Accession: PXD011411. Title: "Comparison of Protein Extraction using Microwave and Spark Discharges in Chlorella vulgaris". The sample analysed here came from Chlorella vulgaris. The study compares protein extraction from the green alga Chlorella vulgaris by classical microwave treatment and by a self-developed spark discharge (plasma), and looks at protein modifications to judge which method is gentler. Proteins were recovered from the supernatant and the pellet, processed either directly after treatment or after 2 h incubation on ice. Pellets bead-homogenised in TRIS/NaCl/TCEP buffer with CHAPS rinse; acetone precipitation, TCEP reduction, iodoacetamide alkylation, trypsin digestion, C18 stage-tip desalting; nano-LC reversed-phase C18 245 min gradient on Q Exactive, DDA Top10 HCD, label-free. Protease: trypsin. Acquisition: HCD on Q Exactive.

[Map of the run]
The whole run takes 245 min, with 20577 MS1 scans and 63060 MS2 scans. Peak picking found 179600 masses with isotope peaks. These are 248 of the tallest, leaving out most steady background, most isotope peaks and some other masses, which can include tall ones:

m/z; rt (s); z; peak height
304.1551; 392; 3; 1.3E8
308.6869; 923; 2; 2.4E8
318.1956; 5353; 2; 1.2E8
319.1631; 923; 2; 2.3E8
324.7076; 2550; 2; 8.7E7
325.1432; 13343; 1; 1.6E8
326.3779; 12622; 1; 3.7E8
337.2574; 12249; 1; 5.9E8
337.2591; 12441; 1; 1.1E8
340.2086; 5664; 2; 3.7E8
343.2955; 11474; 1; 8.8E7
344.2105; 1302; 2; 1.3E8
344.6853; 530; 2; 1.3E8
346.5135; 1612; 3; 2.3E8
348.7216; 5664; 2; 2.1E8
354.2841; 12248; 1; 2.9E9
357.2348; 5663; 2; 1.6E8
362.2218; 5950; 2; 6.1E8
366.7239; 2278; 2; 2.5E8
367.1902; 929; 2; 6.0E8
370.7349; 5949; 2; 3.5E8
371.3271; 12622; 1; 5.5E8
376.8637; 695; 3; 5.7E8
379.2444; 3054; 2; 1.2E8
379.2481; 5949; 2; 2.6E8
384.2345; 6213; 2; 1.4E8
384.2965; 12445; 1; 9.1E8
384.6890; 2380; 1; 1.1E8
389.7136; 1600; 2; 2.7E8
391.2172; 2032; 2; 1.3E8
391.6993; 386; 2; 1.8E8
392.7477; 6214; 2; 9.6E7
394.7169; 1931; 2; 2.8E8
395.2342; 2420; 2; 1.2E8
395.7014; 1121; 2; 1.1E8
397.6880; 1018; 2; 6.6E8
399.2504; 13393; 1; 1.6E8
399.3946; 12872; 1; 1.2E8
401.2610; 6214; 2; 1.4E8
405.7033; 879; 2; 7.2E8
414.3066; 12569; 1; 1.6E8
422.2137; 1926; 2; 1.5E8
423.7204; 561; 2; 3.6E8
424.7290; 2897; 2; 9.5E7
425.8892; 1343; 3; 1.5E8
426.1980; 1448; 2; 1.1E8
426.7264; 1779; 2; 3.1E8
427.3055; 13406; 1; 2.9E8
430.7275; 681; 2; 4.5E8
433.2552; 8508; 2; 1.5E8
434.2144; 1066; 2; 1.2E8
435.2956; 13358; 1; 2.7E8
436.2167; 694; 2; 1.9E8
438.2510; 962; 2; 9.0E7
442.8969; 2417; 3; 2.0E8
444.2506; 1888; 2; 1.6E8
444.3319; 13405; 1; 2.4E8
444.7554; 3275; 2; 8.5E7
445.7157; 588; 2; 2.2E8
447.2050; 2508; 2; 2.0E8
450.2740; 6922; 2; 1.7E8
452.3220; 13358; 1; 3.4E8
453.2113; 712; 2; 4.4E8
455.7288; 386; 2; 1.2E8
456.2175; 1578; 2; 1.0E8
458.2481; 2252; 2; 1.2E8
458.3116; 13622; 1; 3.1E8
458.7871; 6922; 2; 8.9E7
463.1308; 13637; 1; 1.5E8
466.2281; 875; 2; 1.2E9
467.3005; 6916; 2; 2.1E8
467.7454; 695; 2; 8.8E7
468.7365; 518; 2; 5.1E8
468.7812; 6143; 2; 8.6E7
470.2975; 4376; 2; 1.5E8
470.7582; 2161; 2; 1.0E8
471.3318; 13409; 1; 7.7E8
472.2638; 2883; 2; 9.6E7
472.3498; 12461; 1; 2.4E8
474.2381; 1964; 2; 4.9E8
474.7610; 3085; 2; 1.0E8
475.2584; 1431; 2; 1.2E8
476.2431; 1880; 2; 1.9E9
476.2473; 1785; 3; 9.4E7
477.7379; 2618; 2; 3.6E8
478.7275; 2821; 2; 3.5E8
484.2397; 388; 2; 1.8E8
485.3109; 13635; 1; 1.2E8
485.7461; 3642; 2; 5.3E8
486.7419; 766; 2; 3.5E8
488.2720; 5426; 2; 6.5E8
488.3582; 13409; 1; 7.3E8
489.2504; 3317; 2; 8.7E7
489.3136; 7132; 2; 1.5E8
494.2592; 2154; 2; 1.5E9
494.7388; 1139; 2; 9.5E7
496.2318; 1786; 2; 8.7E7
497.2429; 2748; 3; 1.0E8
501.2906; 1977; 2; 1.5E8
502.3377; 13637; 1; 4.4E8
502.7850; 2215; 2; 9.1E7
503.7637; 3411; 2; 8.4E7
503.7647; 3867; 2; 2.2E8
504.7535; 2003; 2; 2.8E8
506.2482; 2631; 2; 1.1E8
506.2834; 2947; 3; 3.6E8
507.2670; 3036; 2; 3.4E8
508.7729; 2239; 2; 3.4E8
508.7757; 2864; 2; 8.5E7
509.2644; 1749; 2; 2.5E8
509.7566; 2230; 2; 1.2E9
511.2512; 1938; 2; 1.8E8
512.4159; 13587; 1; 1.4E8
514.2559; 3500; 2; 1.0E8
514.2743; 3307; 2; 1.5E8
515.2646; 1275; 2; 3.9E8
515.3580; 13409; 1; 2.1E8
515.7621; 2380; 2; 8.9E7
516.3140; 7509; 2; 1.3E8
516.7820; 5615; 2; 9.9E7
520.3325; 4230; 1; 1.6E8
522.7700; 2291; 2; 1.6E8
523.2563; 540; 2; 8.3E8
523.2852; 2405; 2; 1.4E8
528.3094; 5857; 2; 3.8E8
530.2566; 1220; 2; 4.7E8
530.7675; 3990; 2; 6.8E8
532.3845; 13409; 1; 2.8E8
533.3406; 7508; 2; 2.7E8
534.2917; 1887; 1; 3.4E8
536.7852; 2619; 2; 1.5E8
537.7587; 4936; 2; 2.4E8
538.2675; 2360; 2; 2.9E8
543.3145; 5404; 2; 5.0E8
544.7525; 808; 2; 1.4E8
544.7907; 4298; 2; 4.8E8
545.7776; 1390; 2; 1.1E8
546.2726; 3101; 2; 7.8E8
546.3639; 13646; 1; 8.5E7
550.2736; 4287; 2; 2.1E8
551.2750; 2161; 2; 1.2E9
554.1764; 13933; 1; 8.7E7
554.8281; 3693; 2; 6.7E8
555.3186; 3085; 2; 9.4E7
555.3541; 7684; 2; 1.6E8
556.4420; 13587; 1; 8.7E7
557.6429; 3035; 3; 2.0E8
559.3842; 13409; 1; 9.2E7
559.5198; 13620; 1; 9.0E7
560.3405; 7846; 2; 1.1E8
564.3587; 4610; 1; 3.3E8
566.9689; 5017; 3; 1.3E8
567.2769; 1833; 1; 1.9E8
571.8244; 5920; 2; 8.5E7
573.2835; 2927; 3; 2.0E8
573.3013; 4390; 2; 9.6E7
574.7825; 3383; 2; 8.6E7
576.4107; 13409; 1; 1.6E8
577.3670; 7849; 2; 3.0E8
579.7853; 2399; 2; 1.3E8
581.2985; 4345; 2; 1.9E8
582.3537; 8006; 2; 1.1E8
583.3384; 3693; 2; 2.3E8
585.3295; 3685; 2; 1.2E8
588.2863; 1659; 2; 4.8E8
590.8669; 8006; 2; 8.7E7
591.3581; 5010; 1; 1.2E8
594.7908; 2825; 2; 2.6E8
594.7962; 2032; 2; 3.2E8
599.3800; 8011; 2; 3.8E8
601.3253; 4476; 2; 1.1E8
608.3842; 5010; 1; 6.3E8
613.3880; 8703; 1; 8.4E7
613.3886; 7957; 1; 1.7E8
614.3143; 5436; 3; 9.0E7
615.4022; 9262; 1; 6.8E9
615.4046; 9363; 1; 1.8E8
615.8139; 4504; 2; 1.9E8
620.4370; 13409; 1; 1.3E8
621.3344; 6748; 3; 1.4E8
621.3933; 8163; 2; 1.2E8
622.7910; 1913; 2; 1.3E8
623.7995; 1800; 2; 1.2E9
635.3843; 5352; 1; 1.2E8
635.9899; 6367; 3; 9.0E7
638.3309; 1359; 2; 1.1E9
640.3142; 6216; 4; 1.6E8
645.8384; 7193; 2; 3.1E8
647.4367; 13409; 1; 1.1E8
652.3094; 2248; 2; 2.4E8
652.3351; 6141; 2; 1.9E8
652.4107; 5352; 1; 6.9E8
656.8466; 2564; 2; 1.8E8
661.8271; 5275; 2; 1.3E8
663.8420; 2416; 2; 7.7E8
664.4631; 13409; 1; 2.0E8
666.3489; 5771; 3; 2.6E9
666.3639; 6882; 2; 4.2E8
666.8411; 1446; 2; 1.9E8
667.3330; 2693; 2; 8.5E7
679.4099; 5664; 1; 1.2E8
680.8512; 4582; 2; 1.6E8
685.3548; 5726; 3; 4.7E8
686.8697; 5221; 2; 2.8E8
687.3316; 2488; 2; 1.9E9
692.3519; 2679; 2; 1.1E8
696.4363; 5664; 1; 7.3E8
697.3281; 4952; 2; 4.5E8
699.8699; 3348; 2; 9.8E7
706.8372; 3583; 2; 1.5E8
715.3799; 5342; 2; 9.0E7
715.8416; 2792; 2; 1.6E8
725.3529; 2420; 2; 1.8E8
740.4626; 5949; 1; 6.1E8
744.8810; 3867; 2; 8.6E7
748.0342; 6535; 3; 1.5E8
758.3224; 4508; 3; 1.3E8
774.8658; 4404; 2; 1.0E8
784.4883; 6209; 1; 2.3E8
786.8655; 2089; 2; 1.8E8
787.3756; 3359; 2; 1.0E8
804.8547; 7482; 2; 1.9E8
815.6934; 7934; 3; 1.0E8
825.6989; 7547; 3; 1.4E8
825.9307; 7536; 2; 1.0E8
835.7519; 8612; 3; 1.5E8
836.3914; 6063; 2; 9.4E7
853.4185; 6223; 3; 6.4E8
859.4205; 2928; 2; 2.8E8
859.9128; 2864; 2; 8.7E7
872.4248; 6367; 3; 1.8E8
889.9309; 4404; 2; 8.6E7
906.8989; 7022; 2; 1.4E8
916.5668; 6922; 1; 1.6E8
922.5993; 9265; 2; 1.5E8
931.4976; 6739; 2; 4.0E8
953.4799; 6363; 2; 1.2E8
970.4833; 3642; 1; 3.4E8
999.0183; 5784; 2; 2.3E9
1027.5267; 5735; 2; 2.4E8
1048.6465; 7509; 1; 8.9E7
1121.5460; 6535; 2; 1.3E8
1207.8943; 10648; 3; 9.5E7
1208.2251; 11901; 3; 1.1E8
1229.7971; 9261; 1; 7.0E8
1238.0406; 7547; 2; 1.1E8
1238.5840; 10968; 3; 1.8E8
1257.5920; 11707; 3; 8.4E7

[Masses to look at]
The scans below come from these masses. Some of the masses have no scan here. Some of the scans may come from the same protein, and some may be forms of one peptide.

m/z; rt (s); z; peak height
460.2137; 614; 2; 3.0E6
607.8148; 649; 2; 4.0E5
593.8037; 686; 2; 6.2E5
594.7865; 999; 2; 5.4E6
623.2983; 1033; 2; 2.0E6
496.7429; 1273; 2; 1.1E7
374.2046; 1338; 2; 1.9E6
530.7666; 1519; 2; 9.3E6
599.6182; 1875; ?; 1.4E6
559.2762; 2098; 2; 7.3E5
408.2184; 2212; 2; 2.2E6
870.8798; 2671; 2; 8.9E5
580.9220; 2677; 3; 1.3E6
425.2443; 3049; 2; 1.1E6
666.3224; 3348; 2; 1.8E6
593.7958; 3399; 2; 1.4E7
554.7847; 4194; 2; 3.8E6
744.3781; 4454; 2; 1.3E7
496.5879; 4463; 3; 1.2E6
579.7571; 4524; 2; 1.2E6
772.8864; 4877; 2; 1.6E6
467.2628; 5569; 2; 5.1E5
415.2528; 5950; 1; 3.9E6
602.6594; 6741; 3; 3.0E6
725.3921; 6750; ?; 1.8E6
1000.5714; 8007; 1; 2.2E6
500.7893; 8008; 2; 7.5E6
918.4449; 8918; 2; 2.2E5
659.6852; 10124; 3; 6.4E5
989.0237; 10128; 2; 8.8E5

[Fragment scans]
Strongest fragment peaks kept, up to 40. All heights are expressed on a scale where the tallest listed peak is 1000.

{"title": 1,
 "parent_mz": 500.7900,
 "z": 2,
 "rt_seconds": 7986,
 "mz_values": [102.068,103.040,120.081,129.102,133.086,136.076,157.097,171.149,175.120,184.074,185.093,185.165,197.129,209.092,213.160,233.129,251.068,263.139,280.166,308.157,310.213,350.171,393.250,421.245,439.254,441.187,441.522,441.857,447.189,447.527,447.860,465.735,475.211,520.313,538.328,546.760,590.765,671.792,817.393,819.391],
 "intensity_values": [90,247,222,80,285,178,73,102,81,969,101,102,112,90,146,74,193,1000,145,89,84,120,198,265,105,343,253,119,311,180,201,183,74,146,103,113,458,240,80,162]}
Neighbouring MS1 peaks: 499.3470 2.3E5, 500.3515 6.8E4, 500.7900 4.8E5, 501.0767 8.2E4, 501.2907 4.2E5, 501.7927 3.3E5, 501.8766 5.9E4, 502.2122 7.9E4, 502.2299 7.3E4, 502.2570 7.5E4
Peak annotations: y2 = 263.139; b4-H2O = 421.245; imm F = 120.081; b5-H2O = 520.313; y3 = 350.171; b4 = 439.254; b5 = 538.328; b2-H2O = 209.092; b3-H2O = 308.157; internal PVL = 310.213
Peptide matches:
- EPVLVISPF	99%

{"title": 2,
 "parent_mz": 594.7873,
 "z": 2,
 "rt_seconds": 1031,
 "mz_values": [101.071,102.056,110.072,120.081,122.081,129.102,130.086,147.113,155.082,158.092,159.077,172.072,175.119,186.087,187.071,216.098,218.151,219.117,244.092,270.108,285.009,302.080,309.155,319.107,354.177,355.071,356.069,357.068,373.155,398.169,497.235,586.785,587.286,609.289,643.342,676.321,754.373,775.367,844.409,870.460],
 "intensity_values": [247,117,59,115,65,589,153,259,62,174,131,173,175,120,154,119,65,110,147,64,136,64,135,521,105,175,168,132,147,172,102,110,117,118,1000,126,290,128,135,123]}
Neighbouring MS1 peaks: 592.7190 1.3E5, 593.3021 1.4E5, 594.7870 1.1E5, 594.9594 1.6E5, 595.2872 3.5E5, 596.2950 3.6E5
Peak annotations: y6 = 643.342; y1-H2O = 129.102; b3 = 319.107; y7-NH3 = 754.373; y1 = 147.113; imm Q = 101.071; b2 = 172.072; internal QPGD = 398.169; y1-NH3 = 130.086; b4-CH4SO = 354.177; internal PGDQV = 497.235; internal PGD = 270.108; b3-NH3 = 302.080
Peptide matches:
- GNM(ox)VQPGDQVK	90%

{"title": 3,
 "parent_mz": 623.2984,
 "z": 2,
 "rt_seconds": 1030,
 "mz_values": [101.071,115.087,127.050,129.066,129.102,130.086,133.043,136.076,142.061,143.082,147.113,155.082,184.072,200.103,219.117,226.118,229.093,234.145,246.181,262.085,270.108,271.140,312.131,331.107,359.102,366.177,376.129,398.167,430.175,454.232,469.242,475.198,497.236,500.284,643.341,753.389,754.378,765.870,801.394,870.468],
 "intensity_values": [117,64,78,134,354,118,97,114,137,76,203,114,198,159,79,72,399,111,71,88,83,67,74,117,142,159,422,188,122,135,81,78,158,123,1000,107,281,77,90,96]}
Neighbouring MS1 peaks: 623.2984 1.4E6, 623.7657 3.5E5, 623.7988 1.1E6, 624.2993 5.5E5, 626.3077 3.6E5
Relative to scan 2, the neutral mass is about 57.02 Da heavier. The peaks in common include that scan's y1 and y6. Shifted by that mass: that scan's b2 to 229.093, b3 to 376.129.
Peak annotations: y6 = 643.341; b3 = 376.129; b2 = 229.093; y1-H2O = 129.102; y7-NH3 = 754.378; y1 = 147.113; internal QPGD = 398.167; internal PGDQV = 497.236; b3-NH3 = 359.102; y1-NH3 = 130.086; imm Q = 101.071; internal PG = 155.082; y7-H2O = 753.389; y8 = 870.468; internal NM(ox) = 262.085; internal PGD = 270.108; b4 = 475.198; b3-CH4SO = 312.131; internal QP = 226.118; y2 = 246.181
Peptide matches:
- (cam)-GNM(ox)VQPGDQVK	75%

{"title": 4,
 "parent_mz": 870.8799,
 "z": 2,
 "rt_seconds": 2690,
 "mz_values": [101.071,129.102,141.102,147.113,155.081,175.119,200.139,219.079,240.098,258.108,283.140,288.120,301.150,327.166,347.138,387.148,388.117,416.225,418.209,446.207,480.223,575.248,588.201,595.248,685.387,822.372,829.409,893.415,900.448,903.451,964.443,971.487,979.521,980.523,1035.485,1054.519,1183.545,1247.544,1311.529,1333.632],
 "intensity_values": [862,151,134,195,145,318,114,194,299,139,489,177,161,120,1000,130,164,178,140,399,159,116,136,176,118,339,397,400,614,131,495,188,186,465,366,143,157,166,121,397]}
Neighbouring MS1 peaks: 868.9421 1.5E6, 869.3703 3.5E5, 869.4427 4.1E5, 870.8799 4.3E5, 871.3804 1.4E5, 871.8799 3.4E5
Peak annotations: imm Q = 101.071; y9-CH4SO = 900.448; y9 = 964.443; b3-H2O = 283.140; y8 = 893.415; y8-CH4SO = 829.409; y10 = 1035.485; y7 = 822.372; y1 = 175.119; y10-CH4SO = 971.487; y4-CH4SO = 416.225; y5 = 595.248; b3 = 301.150; y4 = 480.223; b2-H2O = 155.081; internal QEE = 387.148
Peptide matches:
- ATQEEM(ox)AAANIDM(ox)ASR	99%

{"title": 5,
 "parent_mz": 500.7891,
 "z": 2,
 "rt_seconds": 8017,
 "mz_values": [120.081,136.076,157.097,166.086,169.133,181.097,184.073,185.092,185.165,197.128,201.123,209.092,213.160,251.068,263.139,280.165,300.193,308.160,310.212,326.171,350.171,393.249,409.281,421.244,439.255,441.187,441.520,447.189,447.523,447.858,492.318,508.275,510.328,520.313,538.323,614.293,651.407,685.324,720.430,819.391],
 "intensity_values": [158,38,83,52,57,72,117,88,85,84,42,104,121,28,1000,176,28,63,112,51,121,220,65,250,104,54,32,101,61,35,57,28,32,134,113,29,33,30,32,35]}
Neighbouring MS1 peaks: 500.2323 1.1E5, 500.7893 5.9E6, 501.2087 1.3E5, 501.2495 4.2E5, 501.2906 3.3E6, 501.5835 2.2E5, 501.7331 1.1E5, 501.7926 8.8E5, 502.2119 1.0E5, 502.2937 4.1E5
The same precursor as scan 1. Shared peaks include scan 1's b4, b5, y2 and y3.
Peak annotations: y2 = 263.139; b4-H2O = 421.244; imm F = 120.081; b5-H2O = 520.313; y3 = 350.171; internal VL = 213.160; b5 = 538.323; internal PVL = 310.212; b4 = 439.255; b2-H2O = 209.092; internal SP = 185.092; internal VL-CO = 185.165; internal PV = 197.128; internal SP-CO = 157.097; internal PVLV = 409.281; b3-H2O = 308.160; internal PV-CO = 169.133; y1 = 166.086; b3 = 326.171; internal IS = 201.123; b6 = 651.407; b7-H2O = 720.430; a5 = 510.328; internal VIS = 300.193
Peptide matches:
- EPVLVISPF	99%

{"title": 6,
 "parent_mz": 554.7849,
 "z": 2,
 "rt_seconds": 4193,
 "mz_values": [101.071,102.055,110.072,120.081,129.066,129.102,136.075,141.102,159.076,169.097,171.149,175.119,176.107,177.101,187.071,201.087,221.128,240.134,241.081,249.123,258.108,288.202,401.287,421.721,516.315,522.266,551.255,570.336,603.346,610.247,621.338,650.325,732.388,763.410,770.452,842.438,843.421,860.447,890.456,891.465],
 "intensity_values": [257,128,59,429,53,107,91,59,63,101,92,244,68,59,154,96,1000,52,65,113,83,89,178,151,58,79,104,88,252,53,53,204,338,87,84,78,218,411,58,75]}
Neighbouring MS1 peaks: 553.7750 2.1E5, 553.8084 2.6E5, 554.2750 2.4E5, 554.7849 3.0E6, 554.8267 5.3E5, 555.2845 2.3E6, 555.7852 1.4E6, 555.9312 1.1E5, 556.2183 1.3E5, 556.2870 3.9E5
Peak annotations: a2 = 221.128; imm F = 120.081; y7 = 860.447; y6 = 732.388; imm Q = 101.071; y5 = 603.346; y1 = 175.119; y7-NH3 = 843.421; y3 = 401.287; y7-H2O²⁺ = 421.721; imm E = 102.055; b2 = 249.123; y2 = 288.202; internal QE = 258.108; y7-H2O = 842.438; y4 = 516.315
Peptide matches:
- TFQESDLLR	99%

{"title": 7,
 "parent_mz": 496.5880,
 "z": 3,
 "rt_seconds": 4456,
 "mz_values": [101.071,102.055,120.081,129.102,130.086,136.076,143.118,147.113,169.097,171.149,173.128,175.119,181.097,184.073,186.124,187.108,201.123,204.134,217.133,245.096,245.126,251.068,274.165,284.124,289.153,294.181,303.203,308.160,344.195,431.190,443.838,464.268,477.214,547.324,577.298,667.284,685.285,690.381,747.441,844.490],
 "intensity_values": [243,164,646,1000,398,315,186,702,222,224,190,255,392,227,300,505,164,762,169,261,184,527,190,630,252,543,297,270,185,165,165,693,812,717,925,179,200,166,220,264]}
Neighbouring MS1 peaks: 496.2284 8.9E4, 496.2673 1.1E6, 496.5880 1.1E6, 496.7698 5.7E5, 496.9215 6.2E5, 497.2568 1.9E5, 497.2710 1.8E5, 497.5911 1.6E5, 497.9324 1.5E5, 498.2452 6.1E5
Peak annotations: y1-H2O = 129.102; y5 = 577.298; y1 = 147.113; imm F = 120.081; internal PAD = 284.124; y2 = 294.181; y1-NH3 = 130.086; y5²⁺ = 289.153; imm Q = 101.071; b8 = 685.285; b8-H2O = 667.284; y6 = 690.381; internal PADF = 431.190
Peptide matches:
- NPGSQGSGILPADFK	90%
Further peaks fit a co-eluting peptide: M(ox)PSLPFVGK/2 at m/z 496.27, with y2 = 204.134; b2 = 245.096; y3 = 303.203; y5 = 547.324; y7 = 747.441; y8 = 844.490

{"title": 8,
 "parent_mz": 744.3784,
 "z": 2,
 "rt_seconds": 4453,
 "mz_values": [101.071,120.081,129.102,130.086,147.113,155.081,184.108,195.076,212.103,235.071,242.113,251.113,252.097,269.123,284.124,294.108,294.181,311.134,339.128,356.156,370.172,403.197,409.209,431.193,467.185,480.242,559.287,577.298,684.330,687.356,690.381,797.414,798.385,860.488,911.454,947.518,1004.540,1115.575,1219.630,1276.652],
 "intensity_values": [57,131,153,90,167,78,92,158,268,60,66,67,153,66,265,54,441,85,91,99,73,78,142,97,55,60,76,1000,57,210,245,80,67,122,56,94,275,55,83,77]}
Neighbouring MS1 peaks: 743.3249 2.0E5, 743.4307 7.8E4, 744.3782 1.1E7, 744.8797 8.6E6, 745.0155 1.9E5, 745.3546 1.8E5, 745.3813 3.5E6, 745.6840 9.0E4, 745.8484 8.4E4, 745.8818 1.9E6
Same neutral mass as scan 7, at another charge and at about the same time. Shared peaks include scan 7's y1, y2, y5 and y6.
Peak annotations: y5 = 577.298; y2 = 294.181; y10 = 1004.540; b2 = 212.103; internal PAD = 284.124; y6 = 690.381; y14²⁺ = 687.356; y1 = 147.113; b2-NH3 = 195.076; y1-H2O = 129.102; b3-NH3 = 252.097; y3 = 409.209; imm F = 120.081; y8 = 860.488; b4 = 356.156; internal PADF = 431.193; y9 = 947.518; a2 = 184.108; b4-NH3 = 339.128; y1-NH3 = 130.086; y12 = 1219.630; internal PG = 155.081; y13 = 1276.652; y5-H2O = 559.287; internal PGSQ = 370.172; b3-H2O = 251.113; internal PGS = 242.113; b3 = 269.123; y4 = 480.242; imm Q = 101.071; b10 = 911.454; b5-NH3 = 467.185; y11-NH3 = 1115.575
Peptide matches:
- NPGSQGSGILPADFK	99%

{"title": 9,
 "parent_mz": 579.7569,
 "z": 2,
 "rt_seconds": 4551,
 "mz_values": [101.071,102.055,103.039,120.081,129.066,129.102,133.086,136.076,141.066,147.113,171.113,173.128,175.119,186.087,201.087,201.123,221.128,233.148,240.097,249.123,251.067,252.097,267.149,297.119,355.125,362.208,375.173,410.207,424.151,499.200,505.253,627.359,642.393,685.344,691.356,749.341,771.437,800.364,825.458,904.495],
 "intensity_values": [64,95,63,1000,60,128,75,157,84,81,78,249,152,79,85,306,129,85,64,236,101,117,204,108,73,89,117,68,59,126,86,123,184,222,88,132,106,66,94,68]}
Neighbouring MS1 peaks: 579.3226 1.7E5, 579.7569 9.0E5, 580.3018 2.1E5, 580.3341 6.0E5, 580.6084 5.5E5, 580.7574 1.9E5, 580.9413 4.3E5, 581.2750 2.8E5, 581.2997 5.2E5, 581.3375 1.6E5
Peak annotations: imm F = 120.081; y6-CH4SO = 685.344; a2 = 267.149; y1 = 175.119; y6 = 749.341; y6²⁺ = 375.173; y4 = 505.253
Peptide matches:
- FFDPM(ox)GLC(cam)R	50%

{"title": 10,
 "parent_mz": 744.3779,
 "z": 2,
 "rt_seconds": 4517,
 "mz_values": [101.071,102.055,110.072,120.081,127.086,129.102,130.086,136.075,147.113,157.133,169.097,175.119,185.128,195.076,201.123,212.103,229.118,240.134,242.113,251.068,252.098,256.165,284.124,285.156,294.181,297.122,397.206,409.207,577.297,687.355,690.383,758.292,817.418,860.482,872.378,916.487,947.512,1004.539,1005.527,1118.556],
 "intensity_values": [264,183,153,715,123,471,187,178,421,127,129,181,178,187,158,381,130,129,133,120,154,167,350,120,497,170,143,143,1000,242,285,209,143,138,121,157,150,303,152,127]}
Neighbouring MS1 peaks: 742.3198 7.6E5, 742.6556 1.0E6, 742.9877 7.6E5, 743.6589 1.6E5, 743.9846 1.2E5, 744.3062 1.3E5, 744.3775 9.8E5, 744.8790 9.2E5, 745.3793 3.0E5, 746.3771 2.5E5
The same neutral mass as scan 7, in a different charge state. The peaks in common include scan 7's y1, y2, y5 and y6.
Peak annotations: y5 = 577.297; imm F = 120.081; y2 = 294.181; y1-H2O = 129.102; y1 = 147.113; b2 = 212.103; internal PAD = 284.124; y10 = 1004.539; y6 = 690.383; imm Q = 101.071; y14²⁺ = 687.355; y1-NH3 = 130.086; b2-NH3 = 195.076; b3-NH3 = 252.098; y9 = 947.512; internal LPAD = 397.206; y3 = 409.207; y8 = 860.482; internal PGS = 242.113; internal PA = 169.097
Peptide matches:
- NPGSQGSGILPADFK	99%

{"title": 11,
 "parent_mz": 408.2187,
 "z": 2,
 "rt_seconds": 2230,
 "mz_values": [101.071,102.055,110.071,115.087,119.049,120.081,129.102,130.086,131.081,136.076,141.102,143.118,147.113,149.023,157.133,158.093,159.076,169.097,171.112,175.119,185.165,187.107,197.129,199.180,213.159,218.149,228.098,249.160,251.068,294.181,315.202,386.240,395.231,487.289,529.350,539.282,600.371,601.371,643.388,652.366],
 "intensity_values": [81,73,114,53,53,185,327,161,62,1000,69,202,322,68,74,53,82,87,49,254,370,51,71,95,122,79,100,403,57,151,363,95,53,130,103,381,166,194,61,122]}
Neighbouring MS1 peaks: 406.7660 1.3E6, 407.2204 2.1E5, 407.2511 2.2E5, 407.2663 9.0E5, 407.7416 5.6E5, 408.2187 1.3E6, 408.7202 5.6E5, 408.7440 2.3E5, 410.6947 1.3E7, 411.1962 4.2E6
Peak annotations: imm Y = 136.076; a2 = 249.160; y5 = 539.282; y1-H2O = 129.102; y1 = 147.113; internal IG-CO = 143.118; imm F = 120.081; y1-NH3 = 130.086; y2 = 294.181; y6 = 652.366; y3 = 395.231; internal IG = 171.112
Peptide matches:
- YIGSTFK	90%

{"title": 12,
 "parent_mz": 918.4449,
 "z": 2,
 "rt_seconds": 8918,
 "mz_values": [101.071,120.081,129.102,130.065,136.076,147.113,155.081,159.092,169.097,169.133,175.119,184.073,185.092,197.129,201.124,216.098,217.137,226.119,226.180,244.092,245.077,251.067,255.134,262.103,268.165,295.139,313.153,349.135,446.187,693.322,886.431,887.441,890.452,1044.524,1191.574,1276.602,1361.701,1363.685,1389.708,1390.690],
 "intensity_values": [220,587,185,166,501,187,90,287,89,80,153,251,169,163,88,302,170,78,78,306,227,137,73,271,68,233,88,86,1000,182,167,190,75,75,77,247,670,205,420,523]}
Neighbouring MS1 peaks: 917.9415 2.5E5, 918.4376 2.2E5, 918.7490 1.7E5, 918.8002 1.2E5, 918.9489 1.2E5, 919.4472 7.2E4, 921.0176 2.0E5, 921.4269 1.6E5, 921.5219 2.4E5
Peak annotations: y4 = 446.187; a11 = 1361.701; imm F = 120.081; b11 = 1389.708; y2-H2O = 244.092; imm W = 159.092; y2 = 262.103; b10 = 1276.602; internal PSQ-H2O = 295.139; y2-NH3 = 245.077; imm Q = 101.071; b7 13C = 887.441; b7 = 886.431; internal PSQ = 313.153; y3 = 349.135; internal GLP = 268.165
Peptide matches:
- RPEFLNEWFGLPSQD with an M+1 precursor	90%

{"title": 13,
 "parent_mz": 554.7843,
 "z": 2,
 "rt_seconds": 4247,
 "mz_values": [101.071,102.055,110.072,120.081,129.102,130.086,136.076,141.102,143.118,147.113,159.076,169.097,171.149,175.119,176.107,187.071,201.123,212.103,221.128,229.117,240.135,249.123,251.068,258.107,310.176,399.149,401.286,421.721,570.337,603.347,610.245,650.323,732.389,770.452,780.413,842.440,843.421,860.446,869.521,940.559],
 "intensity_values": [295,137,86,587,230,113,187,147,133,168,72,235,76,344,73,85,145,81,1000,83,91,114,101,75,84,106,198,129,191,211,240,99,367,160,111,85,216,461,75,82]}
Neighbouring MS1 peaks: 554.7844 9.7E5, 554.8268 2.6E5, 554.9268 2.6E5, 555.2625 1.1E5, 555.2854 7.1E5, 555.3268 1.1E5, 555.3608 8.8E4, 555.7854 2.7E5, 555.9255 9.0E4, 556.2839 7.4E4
The same precursor as scan 6. Recurring here: that scan's b2, y1, y3, y5, y6 and y7.
Peak annotations: a2 = 221.128; imm F = 120.081; y7 = 860.446; y6 = 732.389; y1 = 175.119; imm Q = 101.071; y7-NH3 = 843.421; y5 = 603.347; y3 = 401.286; internal DL-CO = 201.123; imm E = 102.055; y7-H2O²⁺ = 421.721; b2 = 249.123; y7-H2O = 842.440; internal DL = 229.117; internal QE = 258.107
Peptide matches:
- TFQESDLLR	99%

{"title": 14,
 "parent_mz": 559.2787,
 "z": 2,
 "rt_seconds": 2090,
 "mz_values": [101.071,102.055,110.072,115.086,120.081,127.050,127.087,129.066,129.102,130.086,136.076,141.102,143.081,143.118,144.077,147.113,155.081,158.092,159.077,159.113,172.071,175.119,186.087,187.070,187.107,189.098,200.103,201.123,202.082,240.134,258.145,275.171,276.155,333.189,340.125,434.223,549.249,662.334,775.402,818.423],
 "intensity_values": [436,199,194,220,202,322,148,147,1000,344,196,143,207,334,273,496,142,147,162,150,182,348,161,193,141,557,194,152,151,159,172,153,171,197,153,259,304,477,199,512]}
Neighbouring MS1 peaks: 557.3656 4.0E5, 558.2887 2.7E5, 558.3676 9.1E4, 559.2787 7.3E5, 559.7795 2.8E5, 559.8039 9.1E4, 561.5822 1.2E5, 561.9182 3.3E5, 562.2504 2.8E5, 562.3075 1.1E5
Peak annotations: y1-H2O = 129.102; y8 = 818.423; y1 = 147.113; y6 = 662.334; imm Q = 101.071; y1-NH3 = 130.086; y5 = 549.249; a1 = 144.077; y4 = 434.223; imm E = 102.055; b1 = 172.071; y2-H2O = 258.145; y2 = 276.155; b3-NH3 = 340.125
Peptide matches:
- (cam)-NQGVLDSAEK	90%

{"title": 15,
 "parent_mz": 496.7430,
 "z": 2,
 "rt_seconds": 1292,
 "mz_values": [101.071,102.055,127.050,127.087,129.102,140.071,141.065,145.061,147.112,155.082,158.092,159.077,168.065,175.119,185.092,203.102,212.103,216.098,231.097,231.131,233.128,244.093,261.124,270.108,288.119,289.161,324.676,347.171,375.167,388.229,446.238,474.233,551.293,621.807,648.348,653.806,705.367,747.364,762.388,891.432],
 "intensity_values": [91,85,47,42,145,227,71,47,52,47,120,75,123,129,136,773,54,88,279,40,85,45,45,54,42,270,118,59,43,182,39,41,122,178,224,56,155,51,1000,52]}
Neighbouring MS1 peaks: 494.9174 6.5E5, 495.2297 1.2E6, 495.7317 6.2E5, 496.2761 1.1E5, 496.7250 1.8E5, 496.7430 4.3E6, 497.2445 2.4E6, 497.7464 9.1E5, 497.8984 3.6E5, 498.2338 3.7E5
Peak annotations: y8 = 762.388; a2 = 203.102; b2 = 231.097; y3 = 289.161; y6 = 648.348; y4 = 388.229; y7 = 705.367; y1 = 175.119; y5 = 551.293; y1-NH3 = 158.092; y6²⁺ = 324.676; internal PY-CO = 233.128; imm E = 102.055; internal GGP = 212.103; b3-H2O = 270.108; y9 = 891.432; internal GP = 155.082; internal PY = 261.124; internal EGG = 244.093; internal GGPY = 375.167; b3 = 288.119; internal GP-CO = 127.087; internal PYVGG = 474.233
Peptide matches:
- TEGGPYVGGR	99%

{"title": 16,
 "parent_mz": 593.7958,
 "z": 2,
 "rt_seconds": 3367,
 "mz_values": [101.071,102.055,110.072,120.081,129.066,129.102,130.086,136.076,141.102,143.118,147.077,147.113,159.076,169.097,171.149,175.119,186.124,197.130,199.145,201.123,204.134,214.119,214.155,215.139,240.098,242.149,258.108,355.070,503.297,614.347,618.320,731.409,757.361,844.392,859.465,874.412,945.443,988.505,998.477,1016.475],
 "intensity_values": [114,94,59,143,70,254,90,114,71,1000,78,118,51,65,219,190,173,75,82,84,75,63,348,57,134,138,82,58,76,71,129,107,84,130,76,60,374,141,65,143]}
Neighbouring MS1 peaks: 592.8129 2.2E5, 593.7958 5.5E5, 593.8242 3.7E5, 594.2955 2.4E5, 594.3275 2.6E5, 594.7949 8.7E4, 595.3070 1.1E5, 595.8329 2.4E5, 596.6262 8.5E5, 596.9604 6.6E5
Peak annotations: none made
Peptide matches: unknown

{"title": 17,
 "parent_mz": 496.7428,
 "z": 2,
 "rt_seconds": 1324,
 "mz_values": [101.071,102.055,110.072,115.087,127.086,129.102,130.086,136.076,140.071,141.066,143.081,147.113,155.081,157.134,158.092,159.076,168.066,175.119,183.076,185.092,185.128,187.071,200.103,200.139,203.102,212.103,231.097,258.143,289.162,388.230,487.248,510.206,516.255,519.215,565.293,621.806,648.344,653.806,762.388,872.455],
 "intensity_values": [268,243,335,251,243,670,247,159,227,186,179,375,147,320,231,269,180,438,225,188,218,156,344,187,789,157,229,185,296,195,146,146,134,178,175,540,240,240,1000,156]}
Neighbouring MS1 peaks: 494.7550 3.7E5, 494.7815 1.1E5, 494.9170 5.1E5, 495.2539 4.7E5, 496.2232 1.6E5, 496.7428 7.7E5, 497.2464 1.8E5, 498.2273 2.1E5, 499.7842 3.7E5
The same precursor as scan 15. Recurring here: scan 15's b2, y1, y3, y4, y6 and y8.
Peak annotations: y8 = 762.388; a2 = 203.102; y1 = 175.119; y3 = 289.162; imm E = 102.055; y6 = 648.344; y1-NH3 = 158.092; b2 = 231.097; y4 = 388.230; imm Y = 136.076; internal GGP = 212.103
Peptide matches:
- TEGGPYVGGR	99%

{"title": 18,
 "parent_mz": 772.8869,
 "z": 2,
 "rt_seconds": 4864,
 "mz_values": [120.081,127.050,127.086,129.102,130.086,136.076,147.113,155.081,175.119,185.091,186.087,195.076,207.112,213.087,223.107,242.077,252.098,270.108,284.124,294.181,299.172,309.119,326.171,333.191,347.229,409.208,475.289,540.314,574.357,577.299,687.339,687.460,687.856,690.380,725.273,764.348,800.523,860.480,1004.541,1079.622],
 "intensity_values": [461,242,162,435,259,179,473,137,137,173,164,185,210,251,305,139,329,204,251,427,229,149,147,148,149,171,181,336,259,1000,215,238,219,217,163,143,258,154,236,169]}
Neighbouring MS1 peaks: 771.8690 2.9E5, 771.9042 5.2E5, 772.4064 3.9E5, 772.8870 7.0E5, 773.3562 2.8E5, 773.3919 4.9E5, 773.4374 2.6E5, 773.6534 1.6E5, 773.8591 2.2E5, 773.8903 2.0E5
Compared with scan 8, the neutral mass is about 57.02 Da heavier. Recurring here: that scan's y1, y2, y3, y5, y6, y8 and y10.
Peak annotations: y5 = 577.299; y1 = 147.113; imm F = 120.081; y1-H2O = 129.102; y2 = 294.181; b2-NH3 = 252.098; y1-NH3 = 130.086; internal PAD = 284.124; y10 = 1004.541; y6 = 690.380; y3 = 409.208; internal QG = 186.087; internal PG-CO = 127.086; y8 = 860.480; b3-NH3 = 309.119; internal PG = 155.081
Peptide matches:
- (cam)-NPGSQGSGILPADFK	60%

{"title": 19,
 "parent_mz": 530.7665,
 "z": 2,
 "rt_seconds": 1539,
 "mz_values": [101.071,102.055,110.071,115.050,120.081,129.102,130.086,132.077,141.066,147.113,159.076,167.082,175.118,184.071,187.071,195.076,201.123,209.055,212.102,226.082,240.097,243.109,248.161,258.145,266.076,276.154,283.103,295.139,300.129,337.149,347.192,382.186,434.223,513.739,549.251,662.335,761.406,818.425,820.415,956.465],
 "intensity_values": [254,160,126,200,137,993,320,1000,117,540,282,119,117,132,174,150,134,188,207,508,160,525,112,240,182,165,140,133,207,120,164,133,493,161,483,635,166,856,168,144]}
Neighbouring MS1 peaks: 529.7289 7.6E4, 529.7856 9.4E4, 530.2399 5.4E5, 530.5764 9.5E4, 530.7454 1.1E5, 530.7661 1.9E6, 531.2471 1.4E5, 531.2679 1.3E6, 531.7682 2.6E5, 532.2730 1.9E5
Against scan 14, the neutral mass is about 57.02 Da lighter. Shared peaks include that scan's y1, y2, y4, y5, y6 and y8.
Peak annotations: y1-H2O = 129.102; y8 = 818.425; y6 = 662.335; y1 = 147.113; b2 = 243.109; b2-NH3 = 226.082; y4 = 434.223; y5 = 549.251; y1-NH3 = 130.086; internal SA = 159.076; imm Q = 101.071; y2-H2O = 258.145; b3 = 300.129; y7 = 761.406; y2 = 276.154; y3 = 347.192; imm E = 102.055; b3-NH3 = 283.103; internal SA-H2O = 141.066
Peptide matches:
- NQGVLDSAEK	99%

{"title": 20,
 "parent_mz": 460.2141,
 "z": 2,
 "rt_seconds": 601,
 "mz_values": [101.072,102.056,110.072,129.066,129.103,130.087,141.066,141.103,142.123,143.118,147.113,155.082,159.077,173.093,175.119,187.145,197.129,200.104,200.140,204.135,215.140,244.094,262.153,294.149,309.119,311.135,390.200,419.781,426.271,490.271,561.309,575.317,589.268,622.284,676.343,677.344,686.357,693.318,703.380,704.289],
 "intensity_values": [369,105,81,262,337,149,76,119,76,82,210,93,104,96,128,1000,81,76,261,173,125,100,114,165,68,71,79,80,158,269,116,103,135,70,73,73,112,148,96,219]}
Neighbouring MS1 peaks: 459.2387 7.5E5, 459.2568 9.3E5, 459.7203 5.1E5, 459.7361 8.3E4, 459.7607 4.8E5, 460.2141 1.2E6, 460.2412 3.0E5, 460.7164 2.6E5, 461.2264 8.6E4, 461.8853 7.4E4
Peak annotations: a2 = 101.072; y1-H2O = 129.103; y4 = 490.271; b2 = 129.066; y1 = 147.113; y2 = 294.149; y4-CH4SO = 426.271; y1-NH3 = 130.087; y5 = 561.309; b3 = 244.094; y6 = 676.343
Peptide matches:
- AGDDAPVM(ox)K	99%

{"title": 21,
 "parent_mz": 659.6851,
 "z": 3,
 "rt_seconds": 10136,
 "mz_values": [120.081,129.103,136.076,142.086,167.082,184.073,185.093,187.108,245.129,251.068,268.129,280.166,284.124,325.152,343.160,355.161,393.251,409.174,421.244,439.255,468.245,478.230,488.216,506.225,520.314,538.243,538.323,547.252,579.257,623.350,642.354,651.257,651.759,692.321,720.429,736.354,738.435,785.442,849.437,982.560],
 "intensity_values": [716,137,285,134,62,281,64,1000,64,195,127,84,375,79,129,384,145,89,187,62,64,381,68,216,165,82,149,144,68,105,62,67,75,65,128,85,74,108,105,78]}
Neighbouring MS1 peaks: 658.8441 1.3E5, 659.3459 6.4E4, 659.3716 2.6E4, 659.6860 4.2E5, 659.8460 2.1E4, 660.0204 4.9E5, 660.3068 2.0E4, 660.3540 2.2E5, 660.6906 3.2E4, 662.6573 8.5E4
Peak annotations: y2 = 187.108; imm F = 120.081; imm Y = 136.076; internal PSTGY = 506.225; b4-H2O = 421.244; b5-H2O = 520.314; b5 = 538.323; internal PSTG = 343.160; b7-H2O = 720.429; internal STGY = 409.174; b9 = 982.560; b7 = 738.435; y7 = 692.321; internal SP = 185.093; internal PF = 245.129; b4 = 439.255; internal SP-H2O = 167.082
Peptide matches:
- EPVLVISPFFGVPSTGYPA	90%

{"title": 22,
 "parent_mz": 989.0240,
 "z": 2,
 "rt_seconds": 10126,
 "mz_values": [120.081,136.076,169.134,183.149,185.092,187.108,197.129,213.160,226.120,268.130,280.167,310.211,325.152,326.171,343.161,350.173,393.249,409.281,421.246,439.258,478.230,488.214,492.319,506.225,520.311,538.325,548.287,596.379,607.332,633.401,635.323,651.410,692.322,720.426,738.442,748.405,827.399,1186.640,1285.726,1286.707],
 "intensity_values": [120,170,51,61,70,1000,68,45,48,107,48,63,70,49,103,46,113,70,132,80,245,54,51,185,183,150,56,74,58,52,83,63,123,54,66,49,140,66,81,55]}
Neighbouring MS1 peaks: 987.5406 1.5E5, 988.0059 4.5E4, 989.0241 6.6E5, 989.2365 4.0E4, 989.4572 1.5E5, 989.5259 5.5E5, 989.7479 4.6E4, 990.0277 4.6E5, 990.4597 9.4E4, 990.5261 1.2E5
The same neutral mass as scan 21, in a different charge state and at about the same time. The peaks in common include that scan's b4, b5, b7, y2 and y7.
Peak annotations: y2 = 187.108; internal PSTGY = 506.225; b5-H2O = 520.311; imm Y = 136.076; b5 = 538.325; b4-H2O = 421.246; y7 = 692.322; imm F = 120.081; internal PSTG = 343.161; b12 = 1285.726; b4 = 439.258; internal PVLV = 409.281; internal SP = 185.092; internal PV = 197.129; b11 = 1186.640; b7 = 738.442; internal PVL = 310.211; b6 = 651.410; internal PFFGV = 548.287; b7-H2O = 720.426; b6-H2O = 633.401; internal PV-CO = 169.134; b3 = 326.171; y3 = 350.173; internal VL = 213.160
Peptide matches:
- EPVLVISPFFGVPSTGYPA	99%

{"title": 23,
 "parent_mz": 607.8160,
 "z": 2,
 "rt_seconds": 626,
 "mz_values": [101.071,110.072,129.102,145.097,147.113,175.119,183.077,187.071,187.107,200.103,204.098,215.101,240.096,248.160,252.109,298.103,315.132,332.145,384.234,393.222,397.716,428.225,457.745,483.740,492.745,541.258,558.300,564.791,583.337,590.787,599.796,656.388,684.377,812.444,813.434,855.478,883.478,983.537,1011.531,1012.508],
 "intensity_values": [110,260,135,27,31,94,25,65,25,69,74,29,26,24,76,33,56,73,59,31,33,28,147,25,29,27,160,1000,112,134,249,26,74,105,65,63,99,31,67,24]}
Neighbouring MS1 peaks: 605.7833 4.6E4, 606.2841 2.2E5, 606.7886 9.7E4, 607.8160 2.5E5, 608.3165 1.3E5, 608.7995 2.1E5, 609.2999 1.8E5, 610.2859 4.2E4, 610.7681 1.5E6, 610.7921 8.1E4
Peak annotations: b5 = 583.337; imm Q = 101.071; b7 = 812.444; b8 = 883.478; b6 = 684.377; y2 = 204.098; b9 = 1011.531; y2-NH3 = 187.071; a8 = 855.478; b3 = 384.234; y3-NH3 = 315.132; b7-H2O²⁺ = 397.716; a9 = 983.537; a6 = 656.388
Peptide matches:
- RVQAQTQAQNA	95%

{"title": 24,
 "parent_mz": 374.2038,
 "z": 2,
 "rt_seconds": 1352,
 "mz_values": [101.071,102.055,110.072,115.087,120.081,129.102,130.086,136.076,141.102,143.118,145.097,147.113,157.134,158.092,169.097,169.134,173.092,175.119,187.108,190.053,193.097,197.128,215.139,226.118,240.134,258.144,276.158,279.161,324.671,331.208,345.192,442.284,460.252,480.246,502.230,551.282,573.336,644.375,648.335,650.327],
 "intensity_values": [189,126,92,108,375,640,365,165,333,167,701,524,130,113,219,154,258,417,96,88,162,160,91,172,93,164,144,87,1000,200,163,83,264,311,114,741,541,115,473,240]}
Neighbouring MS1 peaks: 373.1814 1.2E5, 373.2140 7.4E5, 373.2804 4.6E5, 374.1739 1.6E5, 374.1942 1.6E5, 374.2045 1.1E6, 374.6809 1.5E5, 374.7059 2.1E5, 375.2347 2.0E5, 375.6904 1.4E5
Peak annotations: y6²⁺ = 324.671; y5 = 551.282; y1-H2O = 129.102; y1 = 147.113; y6 = 648.335; imm F = 120.081; y1-NH3 = 130.086; internal PA-CO = 141.102; y4 = 480.246; internal PA = 169.097; internal PAG = 226.118; y2-H2O = 258.144; b2 = 197.128; a2 = 169.134; y2 = 276.158; imm E = 102.055; internal PAGFE = 502.230
Peptide matches:
- VPAGFEK	90%
Further peaks fit a co-eluting peptide: TALEGVR/2 at m/z 373.21, with b2 = 173.092; y1 = 175.119; y3 = 331.208; y4 = 460.252; y5 = 573.336; y6 = 644.375

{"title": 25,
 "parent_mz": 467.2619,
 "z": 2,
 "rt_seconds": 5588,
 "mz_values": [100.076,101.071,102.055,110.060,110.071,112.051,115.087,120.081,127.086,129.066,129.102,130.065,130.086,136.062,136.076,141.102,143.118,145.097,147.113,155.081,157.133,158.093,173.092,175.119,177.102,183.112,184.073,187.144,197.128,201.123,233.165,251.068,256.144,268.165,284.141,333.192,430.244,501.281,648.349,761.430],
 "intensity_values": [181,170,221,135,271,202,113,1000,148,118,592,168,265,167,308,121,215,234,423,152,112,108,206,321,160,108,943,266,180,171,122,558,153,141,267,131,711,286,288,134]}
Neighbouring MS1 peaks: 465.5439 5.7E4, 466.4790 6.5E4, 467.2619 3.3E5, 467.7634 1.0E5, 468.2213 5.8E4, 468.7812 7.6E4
Peak annotations: imm F = 120.081; y3 = 430.244; y1-H2O = 129.102; y1 = 147.113; y5 = 648.349; y4 = 501.281; y1-NH3 = 130.086; a2 = 145.097; b2 = 173.092; b2-H2O = 155.081; b3-H2O = 268.165; y6 = 761.430; y2 = 333.192
Peptide matches:
- ATLFAPWK	98%

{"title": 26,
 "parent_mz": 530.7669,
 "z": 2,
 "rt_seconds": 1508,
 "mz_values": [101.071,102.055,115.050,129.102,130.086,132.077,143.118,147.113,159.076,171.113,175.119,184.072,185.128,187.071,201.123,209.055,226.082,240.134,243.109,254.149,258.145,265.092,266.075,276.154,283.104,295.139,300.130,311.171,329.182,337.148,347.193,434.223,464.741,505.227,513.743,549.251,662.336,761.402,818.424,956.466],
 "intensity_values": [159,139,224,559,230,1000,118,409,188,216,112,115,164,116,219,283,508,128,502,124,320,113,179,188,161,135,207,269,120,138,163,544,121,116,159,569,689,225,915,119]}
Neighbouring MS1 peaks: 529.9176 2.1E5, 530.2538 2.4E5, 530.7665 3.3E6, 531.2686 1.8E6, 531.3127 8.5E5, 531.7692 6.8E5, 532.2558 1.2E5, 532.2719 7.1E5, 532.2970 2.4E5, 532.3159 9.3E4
Same precursor as scan 19. Shared peaks include that scan's y1, y2, y3, y4, y5, y6, y7 and y8.
Peak annotations: y8 = 818.424; y6 = 662.336; y5 = 549.251; y1-H2O = 129.102; y4 = 434.223; b2-NH3 = 226.082; b2 = 243.109; y1 = 147.113; y2-H2O = 258.145; y1-NH3 = 130.086; y7 = 761.402; b3 = 300.130; internal SA = 159.076; y2 = 276.154; y3 = 347.193; b3-NH3 = 283.104; imm Q = 101.071; imm E = 102.055; y9-H2O²⁺ = 464.741; y3-H2O = 329.182
Peptide matches:
- NQGVLDSAEK	99%

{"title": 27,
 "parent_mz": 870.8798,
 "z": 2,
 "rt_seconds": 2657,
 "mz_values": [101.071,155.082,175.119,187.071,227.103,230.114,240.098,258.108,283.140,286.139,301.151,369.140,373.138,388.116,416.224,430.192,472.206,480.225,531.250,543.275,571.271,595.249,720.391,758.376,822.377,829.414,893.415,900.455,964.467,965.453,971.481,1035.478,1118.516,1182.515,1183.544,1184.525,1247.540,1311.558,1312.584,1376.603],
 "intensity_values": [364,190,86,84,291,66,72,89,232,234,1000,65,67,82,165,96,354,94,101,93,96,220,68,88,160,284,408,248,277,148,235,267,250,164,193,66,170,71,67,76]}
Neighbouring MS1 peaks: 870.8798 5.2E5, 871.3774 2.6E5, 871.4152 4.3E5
Same precursor as scan 4. Shared peaks include that scan's b3, y1, y4, y5, y7, y8 and y10.
Peak annotations: b3 = 301.151; y8 = 893.415; imm Q = 101.071; y8-CH4SO = 829.414; y9 = 964.467; y10 = 1035.478; y9-CH4SO = 900.455; b3-H2O = 283.140; y5 = 595.249; b2-H2O = 155.082; y4-CH4SO = 416.224; y11 = 1182.515; y7 = 822.377; y5-CH4SO = 531.250; b4 = 430.192; y4 = 480.225; internal QE = 258.108; y7-CH4SO = 758.376; y1 = 175.119; y13-CH4SO = 1376.603; internal QE-H2O = 240.098; y12 = 1311.558; internal TQ = 230.114
Peptide matches:
- ATQEEM(ox)AAANIDM(ox)ASR	99%

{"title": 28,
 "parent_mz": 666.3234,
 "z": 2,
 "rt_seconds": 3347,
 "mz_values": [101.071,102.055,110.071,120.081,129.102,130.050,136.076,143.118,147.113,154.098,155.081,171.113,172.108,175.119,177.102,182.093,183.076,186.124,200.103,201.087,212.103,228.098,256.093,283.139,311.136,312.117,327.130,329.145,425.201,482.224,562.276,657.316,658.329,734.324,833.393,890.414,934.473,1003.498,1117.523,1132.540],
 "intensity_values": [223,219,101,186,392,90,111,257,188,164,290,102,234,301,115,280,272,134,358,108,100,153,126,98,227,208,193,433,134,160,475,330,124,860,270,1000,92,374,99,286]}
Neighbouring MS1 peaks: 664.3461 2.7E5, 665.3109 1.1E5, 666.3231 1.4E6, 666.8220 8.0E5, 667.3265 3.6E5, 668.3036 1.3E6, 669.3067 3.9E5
Peak annotations: y9 = 890.414; y7 = 734.324; y5 = 562.276; b3 = 329.145; y10 = 1003.498; b2 = 200.103; parent-H2O²⁺ = 657.316; y1 = 175.119; y11 = 1132.540; b2-H2O = 182.093; b2-NH3 = 183.076; y8 = 833.393; internal LG-CO = 143.118; a2 = 172.108; b3-H2O = 311.136; a1 = 101.071; imm E = 102.055; b3-NH3 = 312.117; b5-NH3 = 482.224; b4-NH3 = 425.201; internal AE = 201.087; internal LG = 171.113
Peptide matches:
- QAELGVGDC(cam)GGLR	99%

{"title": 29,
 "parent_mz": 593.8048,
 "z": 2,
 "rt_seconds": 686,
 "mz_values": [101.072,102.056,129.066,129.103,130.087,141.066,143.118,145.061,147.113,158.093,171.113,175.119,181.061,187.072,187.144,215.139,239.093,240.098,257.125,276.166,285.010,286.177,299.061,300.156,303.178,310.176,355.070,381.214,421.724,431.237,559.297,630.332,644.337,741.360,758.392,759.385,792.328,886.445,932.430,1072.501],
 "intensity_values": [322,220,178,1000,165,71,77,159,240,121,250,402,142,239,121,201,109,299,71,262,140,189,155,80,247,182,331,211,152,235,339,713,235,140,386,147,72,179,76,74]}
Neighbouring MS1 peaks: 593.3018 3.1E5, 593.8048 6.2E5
Peak annotations: y5 = 630.332; y1 = 175.119; y6 = 758.392; y4 = 559.297; imm Q = 101.072; b2 = 171.113; y2 = 303.178; y3 = 431.237; imm E = 102.056; y7 = 886.445; y6-NH3 = 741.360; y1-NH3 = 158.093; b3 = 300.156; a2 = 143.118
Peptide matches:
- LGEQQAQQQR with an M+1 precursor	99%

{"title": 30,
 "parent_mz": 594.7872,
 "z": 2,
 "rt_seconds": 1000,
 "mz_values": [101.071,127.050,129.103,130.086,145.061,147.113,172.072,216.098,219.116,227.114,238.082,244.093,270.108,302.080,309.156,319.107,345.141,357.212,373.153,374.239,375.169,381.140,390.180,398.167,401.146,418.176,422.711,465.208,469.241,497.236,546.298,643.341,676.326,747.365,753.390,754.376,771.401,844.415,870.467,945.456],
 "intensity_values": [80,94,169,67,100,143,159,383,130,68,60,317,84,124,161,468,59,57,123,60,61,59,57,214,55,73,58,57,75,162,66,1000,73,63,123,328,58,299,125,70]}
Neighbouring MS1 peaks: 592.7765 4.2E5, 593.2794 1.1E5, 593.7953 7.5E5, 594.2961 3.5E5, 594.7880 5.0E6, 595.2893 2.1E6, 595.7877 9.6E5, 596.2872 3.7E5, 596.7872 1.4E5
The same precursor as scan 2. Recurring here: scan 2's b2, b3, y1 and y6.
Peak annotations: y6 = 643.341; b3 = 319.107; internal DQ-CO = 216.098; y7-NH3 = 754.376; internal DQ = 244.093; internal QPGD = 398.167; y1-H2O = 129.103; internal PGDQV = 497.236; b2 = 172.072; y1 = 147.113; y8 = 870.467; b3-NH3 = 302.080; y7-H2O = 753.390; internal PGD = 270.108; imm Q = 101.071; b4 = 418.176; y1-NH3 = 130.086; internal M(ox)VQ = 375.169; y3 = 374.239; y7 = 771.401; y3-NH3 = 357.212; a4 = 390.180; b4-NH3 = 401.146
Peptide matches:
- GNM(ox)VQPGDQVK	99%

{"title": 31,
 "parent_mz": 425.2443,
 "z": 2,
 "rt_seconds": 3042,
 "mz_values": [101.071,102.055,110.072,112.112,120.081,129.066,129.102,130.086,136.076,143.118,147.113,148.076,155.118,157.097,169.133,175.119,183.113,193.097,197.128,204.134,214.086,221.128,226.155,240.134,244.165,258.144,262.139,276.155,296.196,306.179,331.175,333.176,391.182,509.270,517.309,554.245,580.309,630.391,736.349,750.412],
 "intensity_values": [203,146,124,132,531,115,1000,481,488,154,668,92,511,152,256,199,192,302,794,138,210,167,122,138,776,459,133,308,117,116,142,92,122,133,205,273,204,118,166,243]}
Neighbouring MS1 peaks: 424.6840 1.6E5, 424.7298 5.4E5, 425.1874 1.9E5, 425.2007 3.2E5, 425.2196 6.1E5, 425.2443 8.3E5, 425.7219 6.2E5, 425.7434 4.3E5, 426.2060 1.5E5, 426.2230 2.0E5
Peak annotations: a2 = 129.102; y1 = 147.113; imm F = 120.081; y1-NH3 = 130.086; y8 = 750.412; y6 = 580.309; b2 = 157.097; y2 = 204.134; y5 = 509.270
Peptide matches:
- VGLATGFGK	99%

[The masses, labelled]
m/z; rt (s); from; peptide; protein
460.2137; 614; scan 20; AGDDAPVM(ox)K; NADH dehydrogenase [ubiquinone] 1 beta subcomplex subunit 7 (A0A9D4TNB3)
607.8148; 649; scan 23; RVQAQTQAQNA; NADH dehydrogenase [ubiquinone] 1 beta subcomplex subunit 7 (A0A9D4TNB3)
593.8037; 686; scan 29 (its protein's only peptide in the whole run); LGEQQAQQQR with an M+1 precursor; Prefoldin subunit 5 (A0A9D4YVP3) (rests on one peptide)
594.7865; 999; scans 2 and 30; GNM(ox)VQPGDQVK; Lipoyl-binding domain-containing protein (A0A9D4Z047)
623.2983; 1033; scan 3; (cam)-GNM(ox)VQPGDQVK (uncertain); Lipoyl-binding domain-containing protein (A0A9D4Z047), if the peptide is right
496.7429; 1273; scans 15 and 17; TEGGPYVGGR; Chlorophyll a-b binding protein, chloroplastic (A0A9D4TYA8)
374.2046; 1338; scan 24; VPAGFEK; H15 domain-containing protein (A0A9D4YT50)
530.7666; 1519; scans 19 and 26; NQGVLDSAEK; Uncharacterized protein (A0A9D4YUD3)
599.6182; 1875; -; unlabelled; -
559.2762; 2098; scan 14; (cam)-NQGVLDSAEK; Uncharacterized protein (A0A9D4YUD3)
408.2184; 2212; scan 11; YIGSTFK; H15 domain-containing protein (A0A9D4YT50)
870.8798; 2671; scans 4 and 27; ATQEEM(ox)AAANIDM(ox)ASR; NADH dehydrogenase [ubiquinone] 1 beta subcomplex subunit 7 (A0A9D4TNB3)
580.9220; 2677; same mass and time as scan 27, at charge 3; ATQEEM(ox)AAANIDM(ox)ASR; NADH dehydrogenase [ubiquinone] 1 beta subcomplex subunit 7 (A0A9D4TNB3)
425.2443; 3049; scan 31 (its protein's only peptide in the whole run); VGLATGFGK; PhoD-like phosphatase domain-containing protein (A0A9D4TWZ4) (rests on one peptide)
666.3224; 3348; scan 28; QAELGVGDC(cam)GGLR; Uncharacterized protein (A0A9D4YUD3)
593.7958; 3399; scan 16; unlabelled; -
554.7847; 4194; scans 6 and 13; TFQESDLLR; Uncharacterized protein (A0A9D4YUD3)
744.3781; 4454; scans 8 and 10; NPGSQGSGILPADFK; Chlorophyll a-b binding protein, chloroplastic (A0A9D4TYA8)
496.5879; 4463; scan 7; NPGSQGSGILPADFK; Chlorophyll a-b binding protein, chloroplastic (A0A9D4TYA8)
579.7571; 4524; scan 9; FFDPM(ox)GLC(cam)R (only a guess); Chlorophyll a-b binding protein, chloroplastic (A0A9D4TYA8), if the peptide is right
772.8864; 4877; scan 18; (cam)-NPGSQGSGILPADFK (uncertain); Chlorophyll a-b binding protein, chloroplastic (A0A9D4TYA8), if the peptide is right
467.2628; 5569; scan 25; ATLFAPWK; NADH dehydrogenase [ubiquinone] 1 beta subcomplex subunit 7 (A0A9D4TNB3)
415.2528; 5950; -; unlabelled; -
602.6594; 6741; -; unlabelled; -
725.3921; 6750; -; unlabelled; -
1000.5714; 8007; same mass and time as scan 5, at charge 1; EPVLVISPF; Lipoyl-binding domain-containing protein (A0A9D4Z047)
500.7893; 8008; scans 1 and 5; EPVLVISPF; Lipoyl-binding domain-containing protein (A0A9D4Z047)
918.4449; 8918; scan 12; RPEFLNEWFGLPSQD with an M+1 precursor; Uncharacterized protein (A0A9D4YUD3)
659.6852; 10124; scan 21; EPVLVISPFFGVPSTGYPA; Lipoyl-binding domain-containing protein (A0A9D4Z047)
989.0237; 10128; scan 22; EPVLVISPFFGVPSTGYPA; Lipoyl-binding domain-containing protein (A0A9D4Z047)

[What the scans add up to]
- Scans 1, 2, 5, 21, 22 and 30: 3 peptides of Lipoyl-binding domain-containing protein (D9Q98_002297, A0A9D4Z047). These scans cover residues 186-196 and 236-254 of its 254 residues. Scan 3 may belong here too.
- Scans 4, 20, 23, 25 and 27: 4 peptides of NADH dehydrogenase [ubiquinone] 1 beta subcomplex subunit 7 (D9Q98_005028, A0A9D4TNB3). These scans cover residues 2-26, 42-49 and 68-78 of its 78 residues.
- Scans 6, 12, 13, 14, 19, 26 and 28: 4 peptides of Uncharacterized protein (D9Q98_008588, A0A9D4YUD3). These scans cover residues 86-104, 129-141 and 154-168 of its 168 residues.
- Scans 7, 8, 10, 15 and 17: 2 peptides of Chlorophyll a-b binding protein, chloroplastic (D9Q98_000471, A0A9D4TYA8). These scans cover residues 161-175 and 184-193 of its 267 residues. Scans 9 and 18 may belong here too.
- Scans 11 and 24: 2 peptides of H15 domain-containing protein (D9Q98_009958, A0A9D4YT50). These scans cover residues 40-53 of its 190 residues.